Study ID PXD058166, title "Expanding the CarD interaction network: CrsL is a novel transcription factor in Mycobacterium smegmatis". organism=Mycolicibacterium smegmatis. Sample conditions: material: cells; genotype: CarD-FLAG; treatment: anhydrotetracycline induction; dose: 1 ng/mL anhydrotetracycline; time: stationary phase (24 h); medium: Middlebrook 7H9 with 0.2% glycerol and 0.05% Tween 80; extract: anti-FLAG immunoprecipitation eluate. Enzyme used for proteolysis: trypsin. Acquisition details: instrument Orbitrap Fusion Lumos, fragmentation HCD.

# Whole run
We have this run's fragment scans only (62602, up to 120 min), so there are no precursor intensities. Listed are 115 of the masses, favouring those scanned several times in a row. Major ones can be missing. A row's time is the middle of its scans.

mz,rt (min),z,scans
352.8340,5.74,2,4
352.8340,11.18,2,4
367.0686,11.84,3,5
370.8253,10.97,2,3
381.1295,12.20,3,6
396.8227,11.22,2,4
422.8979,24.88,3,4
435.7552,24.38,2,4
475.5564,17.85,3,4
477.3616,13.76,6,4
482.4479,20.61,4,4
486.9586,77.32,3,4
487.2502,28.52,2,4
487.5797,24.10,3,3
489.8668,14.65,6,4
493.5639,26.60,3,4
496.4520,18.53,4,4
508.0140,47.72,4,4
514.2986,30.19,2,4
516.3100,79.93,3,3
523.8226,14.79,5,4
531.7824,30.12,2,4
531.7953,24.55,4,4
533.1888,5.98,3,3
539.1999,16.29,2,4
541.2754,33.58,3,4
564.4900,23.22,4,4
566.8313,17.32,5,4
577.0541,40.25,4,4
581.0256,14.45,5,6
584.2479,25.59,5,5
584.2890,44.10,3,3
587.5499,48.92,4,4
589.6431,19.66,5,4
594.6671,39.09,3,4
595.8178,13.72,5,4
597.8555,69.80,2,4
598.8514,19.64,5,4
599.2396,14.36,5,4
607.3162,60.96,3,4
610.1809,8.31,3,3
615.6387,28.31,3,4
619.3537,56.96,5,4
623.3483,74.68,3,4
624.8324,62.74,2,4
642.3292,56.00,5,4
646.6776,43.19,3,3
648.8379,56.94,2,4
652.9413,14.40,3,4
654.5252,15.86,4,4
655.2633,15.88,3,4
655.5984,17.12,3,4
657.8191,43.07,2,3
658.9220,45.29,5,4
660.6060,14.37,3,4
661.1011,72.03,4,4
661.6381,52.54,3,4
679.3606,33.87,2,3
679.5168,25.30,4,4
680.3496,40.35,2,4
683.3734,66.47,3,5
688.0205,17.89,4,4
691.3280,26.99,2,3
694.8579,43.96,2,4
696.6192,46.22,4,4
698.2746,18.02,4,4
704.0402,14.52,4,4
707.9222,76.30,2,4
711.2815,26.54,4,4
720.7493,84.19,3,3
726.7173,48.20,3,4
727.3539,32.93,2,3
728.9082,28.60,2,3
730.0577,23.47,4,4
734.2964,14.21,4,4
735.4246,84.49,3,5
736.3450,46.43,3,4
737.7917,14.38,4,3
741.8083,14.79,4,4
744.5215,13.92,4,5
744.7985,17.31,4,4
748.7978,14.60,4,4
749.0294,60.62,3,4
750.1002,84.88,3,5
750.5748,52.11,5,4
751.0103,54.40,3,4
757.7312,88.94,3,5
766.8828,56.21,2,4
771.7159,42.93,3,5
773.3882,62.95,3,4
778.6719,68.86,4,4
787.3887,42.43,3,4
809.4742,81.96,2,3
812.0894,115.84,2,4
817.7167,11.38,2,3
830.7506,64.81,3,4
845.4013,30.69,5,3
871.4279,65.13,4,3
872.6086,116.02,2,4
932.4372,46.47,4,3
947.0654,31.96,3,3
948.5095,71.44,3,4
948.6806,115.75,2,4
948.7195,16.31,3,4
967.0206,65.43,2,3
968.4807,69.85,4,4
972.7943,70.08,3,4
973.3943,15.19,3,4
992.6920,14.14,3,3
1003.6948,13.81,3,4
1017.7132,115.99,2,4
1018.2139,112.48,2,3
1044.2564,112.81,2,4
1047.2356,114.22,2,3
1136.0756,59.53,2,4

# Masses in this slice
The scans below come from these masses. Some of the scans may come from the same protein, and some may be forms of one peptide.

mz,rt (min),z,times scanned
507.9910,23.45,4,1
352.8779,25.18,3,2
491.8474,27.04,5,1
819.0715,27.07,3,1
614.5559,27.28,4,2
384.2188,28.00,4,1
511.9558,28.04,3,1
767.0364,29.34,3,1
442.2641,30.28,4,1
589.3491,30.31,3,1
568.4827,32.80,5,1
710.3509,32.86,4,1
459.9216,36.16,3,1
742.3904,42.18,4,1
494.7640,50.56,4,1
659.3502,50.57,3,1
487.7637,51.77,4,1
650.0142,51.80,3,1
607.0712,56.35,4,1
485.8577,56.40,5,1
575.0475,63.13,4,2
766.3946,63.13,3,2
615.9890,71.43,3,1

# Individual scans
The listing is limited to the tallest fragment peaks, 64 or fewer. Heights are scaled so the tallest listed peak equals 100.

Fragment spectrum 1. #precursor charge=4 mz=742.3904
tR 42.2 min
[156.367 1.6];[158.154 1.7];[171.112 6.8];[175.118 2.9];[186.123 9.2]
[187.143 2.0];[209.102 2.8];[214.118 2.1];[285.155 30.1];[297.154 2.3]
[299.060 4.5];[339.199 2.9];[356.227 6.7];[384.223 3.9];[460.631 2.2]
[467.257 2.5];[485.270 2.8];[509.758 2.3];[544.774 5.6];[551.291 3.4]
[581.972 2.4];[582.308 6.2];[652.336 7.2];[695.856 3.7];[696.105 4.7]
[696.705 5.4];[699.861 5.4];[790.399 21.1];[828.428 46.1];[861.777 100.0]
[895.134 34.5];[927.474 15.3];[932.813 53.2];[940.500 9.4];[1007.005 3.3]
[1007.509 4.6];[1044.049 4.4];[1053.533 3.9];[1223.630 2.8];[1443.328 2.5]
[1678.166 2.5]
Peptide call: GINVTLAERGPDGTLIRDAHVETSAFAR, 90%
Fragment annotation: 861.777: y24^3, 932.813: y26^3, 285.155: b3, 790.399: y22^3, 186.123: NV-CO internal, 652.336: y6, 171.112: b2, 356.227: a4, 544.774: y10^2, 699.861: y26^4, 1007.509: y19^2+i, 1044.049: b20^2, 384.223: b4, 551.291: y5, 1007.005: y19^2, 175.118: y1, 209.102: AH internal, 485.270: b5, 1223.630: b12, 467.257: b5-H2O, 581.972: y16^3, 214.118: NV internal

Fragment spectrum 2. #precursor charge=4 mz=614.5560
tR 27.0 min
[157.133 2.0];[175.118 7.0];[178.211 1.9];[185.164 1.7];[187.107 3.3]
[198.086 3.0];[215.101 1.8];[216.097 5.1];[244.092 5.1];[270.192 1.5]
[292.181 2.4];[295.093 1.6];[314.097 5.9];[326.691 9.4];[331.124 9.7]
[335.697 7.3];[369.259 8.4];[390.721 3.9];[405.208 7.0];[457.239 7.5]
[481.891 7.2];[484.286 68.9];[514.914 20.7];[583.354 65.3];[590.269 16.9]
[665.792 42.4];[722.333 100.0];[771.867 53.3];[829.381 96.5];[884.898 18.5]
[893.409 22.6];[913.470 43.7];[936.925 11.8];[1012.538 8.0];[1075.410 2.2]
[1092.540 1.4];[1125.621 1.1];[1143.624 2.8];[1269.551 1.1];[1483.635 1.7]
Peptide call: RLVDVSQDVIVREHDC(+57.02)ETER, 99%
Fragment annotation: 722.333: y11^2, 829.381: y13^2, 484.286: b4, 583.354: b5, 771.867: y12^2, 913.470: b8, 665.792: y10^2, 893.409: y14^2, 514.914: y12^3, 884.898: y14-NH3^2, 936.925: y15^2, 331.124: SQD internal, 326.691: b6-H2O^2, 369.259: b3, 1012.538: b9, 457.239: b8^2, 335.697: b6^2, 481.891: y11^3, 175.118: y1, 405.208: y3, 244.092: QD internal, 216.097: SQ internal, 390.721: b7-H2O^2, 187.107: VS internal, 198.086: SQ-H2O internal, 292.181: b5^2, 1075.410: y8, 215.101: VD internal, 270.192: b2, 1125.621: b10

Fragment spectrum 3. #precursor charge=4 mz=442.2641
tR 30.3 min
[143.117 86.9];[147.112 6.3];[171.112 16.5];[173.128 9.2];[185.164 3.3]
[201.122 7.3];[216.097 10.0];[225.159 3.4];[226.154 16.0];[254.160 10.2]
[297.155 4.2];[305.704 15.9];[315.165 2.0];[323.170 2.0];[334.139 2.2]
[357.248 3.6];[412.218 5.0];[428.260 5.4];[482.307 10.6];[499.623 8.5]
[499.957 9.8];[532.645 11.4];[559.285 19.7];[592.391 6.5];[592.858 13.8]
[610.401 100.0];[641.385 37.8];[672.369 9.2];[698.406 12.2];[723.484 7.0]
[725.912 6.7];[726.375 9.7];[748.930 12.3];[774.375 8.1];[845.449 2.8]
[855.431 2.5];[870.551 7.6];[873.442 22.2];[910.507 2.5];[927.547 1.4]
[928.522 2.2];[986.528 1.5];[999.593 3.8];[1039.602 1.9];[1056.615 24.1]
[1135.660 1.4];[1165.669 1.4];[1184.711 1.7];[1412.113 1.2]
Peptide call: GLVTNPKGEFIPRPIK, 99%
Fragment annotation: 610.401: y5, 143.117: a2, 641.385: y11^2, 1056.615: y9, 559.285: PKGEF internal, 171.112: b2, 226.154: PK internal, 305.704: y5^2, 592.858: y10^2, 748.930: y13^2, 698.406: y12^2, 532.645: y14^3, 254.160: PR internal, 216.097: TN internal, 499.957: y13^3+i, 672.369: PKGEFI internal, 173.128: VT-CO internal, 499.623: y13^3, 870.551: y7, 201.122: VT internal, 723.484: y6, 147.112: y1, 412.218: VTNP internal, 297.155: VTN-H2O internal, 999.593: y8, 357.248: y3, 334.139: GEF internal, 315.165: VTN internal, 1184.711: y10

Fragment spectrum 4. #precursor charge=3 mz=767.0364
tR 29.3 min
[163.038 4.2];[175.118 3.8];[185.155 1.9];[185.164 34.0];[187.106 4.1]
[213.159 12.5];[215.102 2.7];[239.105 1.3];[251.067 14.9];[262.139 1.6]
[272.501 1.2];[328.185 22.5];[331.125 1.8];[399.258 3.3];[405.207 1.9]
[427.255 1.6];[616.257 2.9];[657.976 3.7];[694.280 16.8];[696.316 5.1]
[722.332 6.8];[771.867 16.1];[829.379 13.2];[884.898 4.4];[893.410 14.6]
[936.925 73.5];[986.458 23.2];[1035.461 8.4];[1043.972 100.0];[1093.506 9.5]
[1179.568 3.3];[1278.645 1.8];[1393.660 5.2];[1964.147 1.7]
Relative to scan 2, this peptide measures about 156.11 Da lighter. Shared peaks include scan 2's y1, y3, y11^2, y12^2, y13^2, y14^2 and y15^2. Moved by the same mass: scan 2's b3 to 213.159 (b2 here), b4 to 328.185 (b3 here), b5 to 427.255 (b4 here).
Peptide call: LVDVSQDVIVREHDC(+57.02)ETER, 99%
Fragment annotation: 1043.972: y17^2, 936.925: y15^2, 185.164: a2, 986.458: y16^2, 328.185: b3, 694.280: y5, 771.867: y12^2, 893.410: y14^2, 829.379: y13^2, 213.159: b2, 1093.506: y18^2, 1035.461: y17-NH3^2, 722.332: y11^2, 696.316: y17^3, 884.898: y14-NH3^2, 187.106: VS internal, 175.118: y1, 657.976: y16^3, 399.258: a4, 616.257: y9^2, 215.102: VD internal, 405.207: y3, 331.125: SQD internal, 427.255: b4

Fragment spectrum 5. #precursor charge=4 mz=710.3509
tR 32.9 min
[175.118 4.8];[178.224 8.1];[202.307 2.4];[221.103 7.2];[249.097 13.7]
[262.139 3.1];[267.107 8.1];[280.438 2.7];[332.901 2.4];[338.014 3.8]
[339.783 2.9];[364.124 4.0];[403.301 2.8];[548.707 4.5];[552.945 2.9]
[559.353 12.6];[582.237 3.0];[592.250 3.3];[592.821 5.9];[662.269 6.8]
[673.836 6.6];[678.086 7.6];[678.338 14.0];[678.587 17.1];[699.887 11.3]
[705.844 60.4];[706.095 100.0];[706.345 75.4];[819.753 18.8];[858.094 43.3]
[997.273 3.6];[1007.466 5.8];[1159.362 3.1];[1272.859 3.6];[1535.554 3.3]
Peptide call: EHDC(+57.02)ETERGINVTLAERGPDGTLIR, 90%
Fragment annotation: 706.095: p-NH3^4, 706.345: p-NH3^4+i, 705.844: p-H2O^4, 858.094: y23^3, 819.753: y22^3, 678.587: y24^4+2i, 678.338: y24^4+i, 249.097: b2-H2O, 559.353: y5, 699.887: y13^2, 267.107: b2, 678.086: y24^4, 662.269: b11-H2O^2, 592.821: y11^2, 175.118: y1, 548.707: b9-H2O^2, 364.124: b3-H2O

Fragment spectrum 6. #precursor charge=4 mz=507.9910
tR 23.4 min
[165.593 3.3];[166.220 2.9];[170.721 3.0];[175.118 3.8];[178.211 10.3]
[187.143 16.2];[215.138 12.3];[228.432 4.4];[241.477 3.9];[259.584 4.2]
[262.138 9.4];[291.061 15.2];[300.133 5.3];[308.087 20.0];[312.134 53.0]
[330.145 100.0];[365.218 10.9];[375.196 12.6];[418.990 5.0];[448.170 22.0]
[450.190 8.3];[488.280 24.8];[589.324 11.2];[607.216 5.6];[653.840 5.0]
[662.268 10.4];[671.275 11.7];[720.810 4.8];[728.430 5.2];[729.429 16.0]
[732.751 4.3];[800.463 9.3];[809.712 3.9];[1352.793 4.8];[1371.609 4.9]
Peptide call: EHDC(+57.02)ETERGINVTLAER, 90%
Fragment annotation: 488.280: y4, 375.196: y3, 671.275: b11^2, 589.324: y5, 662.268: b11-H2O^2, 720.810: b12^2, 175.118: y1

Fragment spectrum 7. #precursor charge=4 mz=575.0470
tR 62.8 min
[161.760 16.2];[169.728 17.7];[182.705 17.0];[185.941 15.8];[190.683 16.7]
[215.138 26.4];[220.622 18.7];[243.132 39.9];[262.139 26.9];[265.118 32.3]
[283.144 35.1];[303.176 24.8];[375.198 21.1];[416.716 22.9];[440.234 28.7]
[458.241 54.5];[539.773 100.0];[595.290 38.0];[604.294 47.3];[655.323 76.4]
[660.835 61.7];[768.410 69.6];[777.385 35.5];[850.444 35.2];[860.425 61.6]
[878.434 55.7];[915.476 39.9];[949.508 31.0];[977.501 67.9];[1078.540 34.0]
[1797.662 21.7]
Peptide call: SSFREGLTVLEYFINTHGAR, 99%
Fragment annotation: 539.773: y9^2, 655.323: y6, 768.410: y7, 977.501: b9, 660.835: y11^2, 860.425: b8-H2O, 878.434: b8, 458.241: y8^2, 604.294: y10^2, 243.132: LE internal, 915.476: y8, 595.290: y10-H2O^2, 777.385: b7, 1078.540: y9, 949.508: a9, 440.234: y4, 262.139: y5-H2O^2, 215.138: LT internal, 303.176: y3, 375.198: FIN internal, 220.622: y4^2

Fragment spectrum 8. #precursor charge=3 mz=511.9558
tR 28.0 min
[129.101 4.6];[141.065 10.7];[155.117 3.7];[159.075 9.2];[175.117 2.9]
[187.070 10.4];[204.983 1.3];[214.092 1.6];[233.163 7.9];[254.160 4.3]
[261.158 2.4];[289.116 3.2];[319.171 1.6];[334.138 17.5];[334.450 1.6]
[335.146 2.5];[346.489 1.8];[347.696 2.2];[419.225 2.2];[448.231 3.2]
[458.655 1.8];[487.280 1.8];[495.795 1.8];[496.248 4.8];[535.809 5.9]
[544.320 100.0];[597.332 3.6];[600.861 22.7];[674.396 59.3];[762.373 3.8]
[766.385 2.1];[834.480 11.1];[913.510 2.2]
Peptide call: GEFIPRPIKSSFR, 99%
Fragment annotation: 544.320: y9^2, 674.396: y11^2, 600.861: y10^2, 334.138: b3, 834.480: y7, 187.070: b2, 159.075: a2, 233.163: FI-CO internal, 535.809: y9-NH3^2, 496.248: y4, 254.160: PR internal, 175.117: y1, 261.158: FI internal, 487.280: y8-NH3^2, 495.795: y8^2

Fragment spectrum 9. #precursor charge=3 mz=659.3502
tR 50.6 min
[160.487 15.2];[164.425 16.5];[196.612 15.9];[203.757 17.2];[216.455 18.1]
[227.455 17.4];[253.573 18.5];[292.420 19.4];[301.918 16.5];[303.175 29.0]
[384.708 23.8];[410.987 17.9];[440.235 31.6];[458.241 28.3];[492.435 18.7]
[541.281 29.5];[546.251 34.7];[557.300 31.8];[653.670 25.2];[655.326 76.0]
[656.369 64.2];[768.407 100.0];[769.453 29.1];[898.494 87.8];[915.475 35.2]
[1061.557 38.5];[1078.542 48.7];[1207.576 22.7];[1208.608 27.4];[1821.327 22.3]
Relative to scan 7, the neutral mass is about 321.13 Da lighter. The peaks in common include scan 7's y3, y4, y6, y7, y8, y8^2 and y9. Shifted by that mass: that scan's b8 to 557.300 (b5 here), b9 to 656.369 (b6 here).
Peptide call: REGLTVLEYFINTHGAR, 99%
Fragment annotation: 768.407: y7, 898.494: b8, 655.326: y6, 656.369: b6, 1078.542: y9, 1061.557: b9, 915.475: y8, 557.300: b5, 440.235: y4, 541.281: y5, 769.453: b7, 303.175: y3, 458.241: y8^2, 653.670: p-NH3^3, 384.708: y7^2, 1207.576: y10

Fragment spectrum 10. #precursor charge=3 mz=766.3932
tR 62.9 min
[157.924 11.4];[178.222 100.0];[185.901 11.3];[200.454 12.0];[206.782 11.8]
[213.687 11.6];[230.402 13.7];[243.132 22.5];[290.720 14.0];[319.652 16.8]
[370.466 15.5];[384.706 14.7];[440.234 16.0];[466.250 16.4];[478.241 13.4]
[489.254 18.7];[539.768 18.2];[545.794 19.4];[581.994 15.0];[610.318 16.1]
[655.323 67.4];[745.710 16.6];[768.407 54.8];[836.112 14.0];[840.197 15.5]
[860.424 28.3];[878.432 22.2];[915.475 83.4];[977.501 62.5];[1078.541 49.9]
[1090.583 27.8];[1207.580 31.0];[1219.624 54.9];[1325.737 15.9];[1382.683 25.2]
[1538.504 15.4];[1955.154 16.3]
The same neutral mass as scan 7, in a different charge state and at about the same time. The peaks in common include that scan's b8, b9, y4, y6, y7, y8, y9 and y9^2.
Peptide call: SSFREGLTVLEYFINTHGAR, 90%
Fragment annotation: 915.475: y8, 655.323: y6, 977.501: b9, 1219.624: b11, 768.407: y7, 1078.541: y9, 1207.580: y10, 860.424: b8-H2O, 1090.583: b10, 1382.683: b12, 243.132: LE internal, 878.432: b8, 545.794: b10^2, 489.254: b9^2, 539.768: y9^2, 319.652: y6-NH3^2, 610.318: b11^2, 440.234: y4, 384.706: y7^2, 478.241: b4

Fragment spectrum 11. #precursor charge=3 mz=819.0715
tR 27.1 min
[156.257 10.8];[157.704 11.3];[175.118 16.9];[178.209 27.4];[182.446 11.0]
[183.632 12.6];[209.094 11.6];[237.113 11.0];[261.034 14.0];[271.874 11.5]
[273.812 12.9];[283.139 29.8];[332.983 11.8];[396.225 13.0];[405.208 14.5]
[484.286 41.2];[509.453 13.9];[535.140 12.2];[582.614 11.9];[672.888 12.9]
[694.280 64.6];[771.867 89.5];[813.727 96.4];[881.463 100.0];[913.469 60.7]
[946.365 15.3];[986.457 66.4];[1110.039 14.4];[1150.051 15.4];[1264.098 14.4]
The same neutral mass as scan 2, at another charge and at about the same time. Recurring here: that scan's b4, b8, y1, y3 and y12^2.
Peptide call: RLVDVSQDVIVREHDC(+57.02)ETER, 90%
Fragment annotation: 881.463: b15^2, 771.867: y12^2, 986.457: y16^2, 694.280: y5, 913.469: b8, 484.286: b4, 175.118: y1, 1150.051: y19^2, 946.365: y7, 405.208: y3

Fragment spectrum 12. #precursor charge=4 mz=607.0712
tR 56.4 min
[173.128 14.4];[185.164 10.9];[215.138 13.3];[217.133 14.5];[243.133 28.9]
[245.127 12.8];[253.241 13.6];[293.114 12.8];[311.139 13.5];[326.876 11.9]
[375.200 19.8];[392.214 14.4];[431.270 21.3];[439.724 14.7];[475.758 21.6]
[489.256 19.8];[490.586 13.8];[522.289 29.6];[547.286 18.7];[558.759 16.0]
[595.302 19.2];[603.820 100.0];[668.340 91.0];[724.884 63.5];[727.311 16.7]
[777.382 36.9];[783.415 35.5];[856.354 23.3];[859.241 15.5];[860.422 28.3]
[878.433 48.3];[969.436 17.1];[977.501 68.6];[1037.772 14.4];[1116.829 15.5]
Against scan 7, the neutral mass is about 128.10 Da heavier. The peaks in common include scan 7's b7, b8 and b9. Shifted by that mass, divided by the ion's charge: that scan's y3 to 431.270 (y4 here), y6 to 783.415 (y7 here), y8^2 to 522.289 (y9^2 here), y9^2 to 603.820 (y10^2 here), y10^2 to 668.340 (y11^2 here).
Peptide call: SSFREGLTVLEYFINTHGARK, 90%
Fragment annotation: 603.820: y10^2, 668.340: y11^2, 977.501: b9, 724.884: y12^2, 878.433: b8, 777.382: b7, 783.415: y7, 522.289: y9^2, 243.133: LE internal, 860.422: b8-H2O, 431.270: y4, 489.256: b9^2, 375.200: FIN internal, 595.302: y10-NH3^2, 439.724: b8^2, 392.214: y7^2, 311.139: YF internal, 215.138: LT internal, 293.114: EY internal

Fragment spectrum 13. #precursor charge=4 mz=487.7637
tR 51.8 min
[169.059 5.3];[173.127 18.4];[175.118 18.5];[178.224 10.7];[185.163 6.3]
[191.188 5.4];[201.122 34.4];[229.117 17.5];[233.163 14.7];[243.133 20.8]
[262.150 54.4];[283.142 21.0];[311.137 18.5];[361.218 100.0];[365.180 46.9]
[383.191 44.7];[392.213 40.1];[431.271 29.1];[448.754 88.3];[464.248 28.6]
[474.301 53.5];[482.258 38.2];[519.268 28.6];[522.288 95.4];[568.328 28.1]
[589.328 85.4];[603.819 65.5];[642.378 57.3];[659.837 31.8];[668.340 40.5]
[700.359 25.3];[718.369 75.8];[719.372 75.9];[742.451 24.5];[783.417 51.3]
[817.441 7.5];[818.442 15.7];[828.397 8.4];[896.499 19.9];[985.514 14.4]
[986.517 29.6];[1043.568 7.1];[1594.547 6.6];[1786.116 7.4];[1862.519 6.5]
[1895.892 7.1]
Compared with scan 12, the neutral mass is about 477.23 Da lighter. Shared peaks include that scan's y4, y7, y7^2, y9^2, y10^2 and y11^2.
Peptide call: EGLTVLEYFINTHGARK, 90%
Fragment annotation: 522.288: y9^2, 448.754: y8^2, 603.819: y10^2, 783.417: y7, 383.191: b4-H2O, 668.340: y11^2, 392.213: y7^2, 482.258: b5-H2O, 431.271: y4, 568.328: y5, 896.499: y8, 1043.568: y9, 169.059: b2-H2O

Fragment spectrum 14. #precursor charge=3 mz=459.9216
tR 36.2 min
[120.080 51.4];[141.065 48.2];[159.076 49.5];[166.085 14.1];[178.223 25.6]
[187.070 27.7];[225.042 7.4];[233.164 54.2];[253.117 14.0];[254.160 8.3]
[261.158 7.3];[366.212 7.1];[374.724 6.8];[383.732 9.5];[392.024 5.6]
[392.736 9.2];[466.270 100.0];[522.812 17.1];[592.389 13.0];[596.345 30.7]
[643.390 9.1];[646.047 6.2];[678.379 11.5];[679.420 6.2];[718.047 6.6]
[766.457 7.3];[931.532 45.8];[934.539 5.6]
Against scan 8, this peptide measures about 156.10 Da lighter. Shared peaks include that scan's b2. Moved by the same mass, divided by the ion's charge: scan 8's y7 to 678.379 (y6 here), y9^2 to 466.270 (y8^2 here), y10^2 to 522.812 (y9^2 here), y11^2 to 596.345 (y10^2 here).
Peptide call: GEFIPRPIKSSF, 99%
Fragment annotation: 466.270: y8^2, 233.164: FI-CO internal, 120.080: Imm-F, 159.076: a2, 931.532: y8, 596.345: y10^2, 187.070: b2, 522.812: y9^2, 166.085: y1, 253.117: y2, 592.389: PRPIK internal, 678.379: y6, 254.160: PR internal, 261.158: FI internal, 679.420: PRPIKS internal

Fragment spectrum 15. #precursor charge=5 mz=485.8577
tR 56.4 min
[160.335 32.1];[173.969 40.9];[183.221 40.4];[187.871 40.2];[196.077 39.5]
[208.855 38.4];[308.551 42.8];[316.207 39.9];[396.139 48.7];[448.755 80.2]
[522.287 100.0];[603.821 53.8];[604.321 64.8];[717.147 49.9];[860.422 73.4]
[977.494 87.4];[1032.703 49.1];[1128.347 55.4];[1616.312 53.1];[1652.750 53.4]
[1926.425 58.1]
Same neutral mass as scan 12, at another charge and at about the same time. The peaks in common include scan 12's b9, y9^2 and y10^2.
Peptide call: SSFREGLTVLEYFINTHGARK, 60%
Fragment annotation: 522.287: y9^2, 977.494: b9, 448.755: y8^2, 860.422: b8-H2O, 604.321: y10^2+i, 603.821: y10^2

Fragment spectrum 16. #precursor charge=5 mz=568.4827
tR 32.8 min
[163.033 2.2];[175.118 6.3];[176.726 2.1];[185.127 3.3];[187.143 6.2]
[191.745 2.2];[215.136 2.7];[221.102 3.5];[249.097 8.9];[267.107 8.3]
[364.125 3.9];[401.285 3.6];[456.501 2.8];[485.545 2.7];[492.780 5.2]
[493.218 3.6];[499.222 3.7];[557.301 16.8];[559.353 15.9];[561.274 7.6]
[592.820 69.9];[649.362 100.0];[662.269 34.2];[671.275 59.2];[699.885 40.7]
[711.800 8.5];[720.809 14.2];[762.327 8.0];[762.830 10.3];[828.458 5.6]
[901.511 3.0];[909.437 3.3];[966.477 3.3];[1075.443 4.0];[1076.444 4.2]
The same neutral mass as scan 5, in a different charge state and at about the same time. Shared peaks include that scan's b2, y1, y5, y11^2 and y13^2.
Peptide call: EHDC(+57.02)ETERGINVTLAERGPDGTLIR, 90%
Fragment annotation: 649.362: y12^2, 592.820: y11^2, 671.275: b11^2, 699.885: y13^2, 662.269: b11-H2O^2, 557.301: y10^2, 559.353: y5, 720.809: b12^2, 762.830: b13-H2O^2+i, 249.097: b2-H2O, 711.800: b12-H2O^2, 267.107: b2, 762.327: b13-H2O^2, 175.118: y1, 187.143: TL-CO internal, 828.458: y8, 492.780: y9^2, 364.125: b3-H2O, 401.285: y3, 185.127: LA internal, 215.136: TL internal

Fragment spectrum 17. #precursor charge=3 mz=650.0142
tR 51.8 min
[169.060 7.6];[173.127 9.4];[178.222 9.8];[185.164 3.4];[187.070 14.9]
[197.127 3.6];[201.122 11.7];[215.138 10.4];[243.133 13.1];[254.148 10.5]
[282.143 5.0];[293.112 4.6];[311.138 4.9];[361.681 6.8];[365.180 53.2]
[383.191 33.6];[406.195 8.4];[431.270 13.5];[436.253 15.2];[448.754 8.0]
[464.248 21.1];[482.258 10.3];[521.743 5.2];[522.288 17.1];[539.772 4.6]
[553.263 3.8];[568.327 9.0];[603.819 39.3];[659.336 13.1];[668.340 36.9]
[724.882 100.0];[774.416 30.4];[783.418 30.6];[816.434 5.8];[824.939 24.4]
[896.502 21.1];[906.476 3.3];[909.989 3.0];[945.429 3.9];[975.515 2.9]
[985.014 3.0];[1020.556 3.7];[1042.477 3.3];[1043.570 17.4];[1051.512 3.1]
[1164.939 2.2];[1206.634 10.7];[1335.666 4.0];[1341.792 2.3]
Same neutral mass as scan 13, in a different charge state and at about the same time. Shared peaks include that scan's y5, y7, y8, y8^2, y9, y9^2, y10^2 and y11^2.
Peptide call: EGLTVLEYFINTHGARK, 99%
Fragment annotation: 724.882: y12^2, 603.819: y10^2, 668.340: y11^2, 383.191: b4-H2O, 783.418: y7, 774.416: y13^2, 824.939: y14^2, 896.502: y8, 1043.570: y9, 522.288: y9^2, 187.070: b2, 431.270: y4, 659.336: y11-H2O^2, 243.133: LE internal, 201.122: TV internal, 1206.634: y10, 215.138: LT internal, 482.258: b5-H2O, 173.127: TV-CO internal, 568.327: y5, 406.195: LEY internal, 448.754: y8^2, 169.060: b2-H2O, 816.434: y14-NH3^2, 282.143: b3-H2O, 311.138: YF internal, 293.112: EY internal, 1335.666: y11, 553.263: LEYF internal, 197.127: LT-H2O internal, 909.989: y16^2

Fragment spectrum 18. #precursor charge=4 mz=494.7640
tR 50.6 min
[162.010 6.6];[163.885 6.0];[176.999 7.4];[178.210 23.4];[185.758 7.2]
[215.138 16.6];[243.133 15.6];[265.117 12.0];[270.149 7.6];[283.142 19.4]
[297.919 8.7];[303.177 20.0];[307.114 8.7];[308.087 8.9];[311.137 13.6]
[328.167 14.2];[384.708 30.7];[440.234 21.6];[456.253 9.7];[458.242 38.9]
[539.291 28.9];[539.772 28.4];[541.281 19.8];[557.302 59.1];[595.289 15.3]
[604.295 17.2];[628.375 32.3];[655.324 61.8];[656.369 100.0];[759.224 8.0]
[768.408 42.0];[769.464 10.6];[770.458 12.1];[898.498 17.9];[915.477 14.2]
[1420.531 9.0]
The same neutral mass as scan 9, in a different charge state and at about the same time. The peaks in common include that scan's y3, y4, y5, y6, y7, y7^2, y8 and y8^2.
Peptide call: REGLTVLEYFINTHGAR, 99%
Fragment annotation: 656.369: b6, 655.324: y6, 557.302: b5, 768.408: y7, 458.242: y8^2, 628.375: a6, 384.708: y7^2, 539.291: b5-H2O, 539.772: y9^2, 440.234: y4, 303.177: y3, 541.281: y5, 283.142: YF-CO internal, 898.498: b8, 604.295: y10^2, 215.138: LT internal, 243.133: LE internal, 595.289: y10-H2O^2, 328.167: y6^2, 915.477: y8, 311.137: YF internal, 456.253: b4, 270.149: b5-H2O^2

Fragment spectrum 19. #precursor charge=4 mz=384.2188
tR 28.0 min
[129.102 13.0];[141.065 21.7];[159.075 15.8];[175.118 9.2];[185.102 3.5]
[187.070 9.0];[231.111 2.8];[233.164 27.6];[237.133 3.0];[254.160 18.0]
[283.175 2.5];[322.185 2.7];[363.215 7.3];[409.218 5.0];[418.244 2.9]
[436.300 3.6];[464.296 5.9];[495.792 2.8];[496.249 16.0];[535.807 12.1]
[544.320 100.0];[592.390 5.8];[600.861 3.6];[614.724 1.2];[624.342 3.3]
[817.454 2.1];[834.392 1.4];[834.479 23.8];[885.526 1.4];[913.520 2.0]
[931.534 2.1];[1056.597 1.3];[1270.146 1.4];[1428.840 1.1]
The same neutral mass as scan 8, in a different charge state and at about the same time. Shared peaks include scan 8's b2, y1, y4, y7, y8^2, y9^2 and y10^2.
Peptide call: GEFIPRPIKSSFR, 99%
Fragment annotation: 544.320: y9^2, 834.479: y7, 254.160: PR internal, 496.249: y4, 159.075: a2, 535.807: y9-NH3^2, 175.118: y1, 187.070: b2, 363.215: y9^3, 464.296: IPRP internal, 592.390: PRPIK internal, 409.218: y3, 600.861: y10^2, 624.342: y5, 495.792: y8^2, 322.185: y2, 817.454: y7-NH3

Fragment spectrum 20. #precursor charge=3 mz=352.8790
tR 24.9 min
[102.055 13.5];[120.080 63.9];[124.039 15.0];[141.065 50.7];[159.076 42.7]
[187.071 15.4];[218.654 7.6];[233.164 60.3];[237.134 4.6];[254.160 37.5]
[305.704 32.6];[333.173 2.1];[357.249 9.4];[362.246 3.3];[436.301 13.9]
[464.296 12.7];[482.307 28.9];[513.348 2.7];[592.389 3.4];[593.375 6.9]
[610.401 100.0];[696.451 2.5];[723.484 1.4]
Against scan 14, the neutral mass is about 321.13 Da lighter. Shared peaks include scan 14's b2. Moved by the same mass, divided by the ion's charge: that scan's y6 to 357.249 (y3 here), y8 to 610.401 (y5 here), y8^2 to 305.704 (y5^2 here), y9^2 to 362.246 (y6^2 here).
Peptide call: GEFIPRPIK, 99%
Fragment annotation: 610.401: y5, 120.080: Imm-F, 159.076: a2, 254.160: PR internal, 305.704: y5^2, 187.071: b2, 102.055: Imm-E, 464.296: IPRP internal, 357.249: y3, 593.375: y5-NH3, 362.246: y6^2, 513.348: y4, 723.484: y6

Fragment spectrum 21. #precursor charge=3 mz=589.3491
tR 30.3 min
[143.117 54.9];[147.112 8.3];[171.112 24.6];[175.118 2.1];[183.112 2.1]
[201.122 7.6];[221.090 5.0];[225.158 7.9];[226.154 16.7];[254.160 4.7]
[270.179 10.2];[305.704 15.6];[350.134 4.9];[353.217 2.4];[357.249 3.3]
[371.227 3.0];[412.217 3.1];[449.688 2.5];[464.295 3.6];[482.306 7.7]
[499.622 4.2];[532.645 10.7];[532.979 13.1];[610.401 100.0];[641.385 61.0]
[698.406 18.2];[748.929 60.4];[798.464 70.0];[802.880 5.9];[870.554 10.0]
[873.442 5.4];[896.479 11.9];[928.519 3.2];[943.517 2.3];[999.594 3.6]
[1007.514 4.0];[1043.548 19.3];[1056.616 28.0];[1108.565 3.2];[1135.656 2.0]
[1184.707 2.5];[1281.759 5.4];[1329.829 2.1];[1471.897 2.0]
Same neutral mass as scan 3, in a different charge state and at about the same time. The peaks in common include that scan's y8, y9, y10, y11^2, y12^2, y13^2, y13^3 and y14^3.
Peptide call: GLVTNPKGEFIPRPIK, 99%
Fragment annotation: 610.401: y5, 798.464: y14^2, 641.385: y11^2, 748.929: y13^2, 143.117: a2, 1056.616: y9, 171.112: b2, 1043.548: b10, 698.406: y12^2, 226.154: PK internal, 305.704: y5^2, 532.979: y14^3+i, 896.479: b9, 532.645: y14^3, 270.179: b3, 870.554: y7, 147.112: y1, 201.122: VT internal, 1281.759: y11, 254.160: PR internal, 499.622: y13^3, 464.295: IPRP internal, 999.594: y8, 357.249: y3, 412.217: VTNP internal, 371.227: b4, 1184.707: y10, 353.217: b4-H2O, 183.112: VT-H2O internal

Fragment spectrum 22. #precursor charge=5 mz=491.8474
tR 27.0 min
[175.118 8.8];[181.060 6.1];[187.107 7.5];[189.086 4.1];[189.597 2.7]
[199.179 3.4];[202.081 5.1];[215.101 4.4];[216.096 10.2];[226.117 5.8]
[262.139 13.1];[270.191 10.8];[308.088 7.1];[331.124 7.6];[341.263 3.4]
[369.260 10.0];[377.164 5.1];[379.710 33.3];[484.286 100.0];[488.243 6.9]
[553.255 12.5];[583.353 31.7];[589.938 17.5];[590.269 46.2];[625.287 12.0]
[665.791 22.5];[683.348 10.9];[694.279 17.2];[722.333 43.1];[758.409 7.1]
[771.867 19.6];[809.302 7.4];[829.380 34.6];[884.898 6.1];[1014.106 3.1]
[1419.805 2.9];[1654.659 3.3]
The same neutral mass as scan 2, at another charge and at about the same time. Shared peaks include scan 2's b3, b4, b5, y1, y10^2, y11^2, y12^2 and y13^2.
Peptide call: RLVDVSQDVIVREHDC(+57.02)ETER, 99%
Fragment annotation: 484.286: b4, 722.333: y11^2, 829.380: y13^2, 583.353: b5, 665.791: y10^2, 771.867: y12^2, 694.279: y5, 553.255: y13^3, 270.191: b2, 216.096: SQ internal, 369.260: b3, 175.118: y1, 331.124: SQD internal, 187.107: VS internal, 809.302: y6, 488.243: p-H2O^5, 884.898: y14-NH3^2, 215.101: VD internal, 341.263: a3

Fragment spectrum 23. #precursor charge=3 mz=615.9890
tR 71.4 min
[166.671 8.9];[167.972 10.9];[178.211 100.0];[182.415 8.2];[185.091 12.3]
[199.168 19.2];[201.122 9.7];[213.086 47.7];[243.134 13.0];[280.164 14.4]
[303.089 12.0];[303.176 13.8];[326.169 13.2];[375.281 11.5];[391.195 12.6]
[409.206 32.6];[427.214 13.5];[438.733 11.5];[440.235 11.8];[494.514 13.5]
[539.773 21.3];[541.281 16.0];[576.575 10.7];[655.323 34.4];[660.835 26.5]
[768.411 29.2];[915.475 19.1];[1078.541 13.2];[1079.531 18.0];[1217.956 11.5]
Relative to scan 18, this peptide measures about 130.08 Da lighter. Shared peaks include scan 18's y3, y4, y5, y6, y8 and y9^2. Moved by the same mass: scan 18's b4 to 326.169 (b3 here), b5 to 427.214 (b4 here), b8 to 768.411 (b7 here).
Peptide call: (+26.02)-EGLTVLEYFINTHGAR, 90%
Fragment annotation: 213.086: b2, 655.323: y6, 409.206: b4-H2O, 768.411: b7, 660.835: y11^2, 539.773: y9^2, 915.475: y8, 541.281: y5, 303.176: y3, 427.214: b4, 326.169: b3, 1078.541: b9, 243.134: LE internal, 185.091: a2, 440.235: y4, 201.122: TV internal

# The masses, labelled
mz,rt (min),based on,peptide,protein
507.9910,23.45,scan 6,EHDC(+57.02)ETERGINVTLAER,rpoC
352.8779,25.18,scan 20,GEFIPRPIK,rpoC
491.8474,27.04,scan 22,RLVDVSQDVIVREHDC(+57.02)ETER,rpoC
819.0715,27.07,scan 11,RLVDVSQDVIVREHDC(+57.02)ETER,rpoC
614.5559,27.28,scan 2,RLVDVSQDVIVREHDC(+57.02)ETER,rpoC
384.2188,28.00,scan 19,GEFIPRPIKSSFR,rpoC
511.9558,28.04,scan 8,GEFIPRPIKSSFR,rpoC
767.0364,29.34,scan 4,LVDVSQDVIVREHDC(+57.02)ETER,rpoC
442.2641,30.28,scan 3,GLVTNPKGEFIPRPIK,rpoC
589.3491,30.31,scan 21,GLVTNPKGEFIPRPIK,rpoC
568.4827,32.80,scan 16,EHDC(+57.02)ETERGINVTLAERGPDGTLIR,rpoC
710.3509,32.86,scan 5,EHDC(+57.02)ETERGINVTLAERGPDGTLIR,rpoC
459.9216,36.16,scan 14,GEFIPRPIKSSF,rpoC
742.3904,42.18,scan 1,GINVTLAERGPDGTLIRDAHVETSAFAR,rpoC
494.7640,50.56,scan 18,REGLTVLEYFINTHGAR,rpoC
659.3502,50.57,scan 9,REGLTVLEYFINTHGAR,rpoC
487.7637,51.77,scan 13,EGLTVLEYFINTHGARK,rpoC
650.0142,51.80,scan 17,EGLTVLEYFINTHGARK,rpoC
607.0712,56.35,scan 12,SSFREGLTVLEYFINTHGARK,rpoC
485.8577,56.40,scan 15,SSFREGLTVLEYFINTHGARK (uncertain),"rpoC, if the peptide is right"
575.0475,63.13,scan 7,SSFREGLTVLEYFINTHGAR,rpoC
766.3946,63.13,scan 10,SSFREGLTVLEYFINTHGAR,rpoC
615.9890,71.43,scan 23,(+26.02)-EGLTVLEYFINTHGAR,rpoC

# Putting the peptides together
- Scans 1, 2, 3, 4, 5, 6, 7, 8, 9, 10, 11, 12, 13, 14, 16, 17, 18, 19, 20, 21, 22 and 23: 14 peptides of DNA-directed RNA polymerase subunit beta' (rpoC, A0QS66). These scans cover residues 821-857 and 875-922 of its 1317 residues. Scan 15 may belong here too.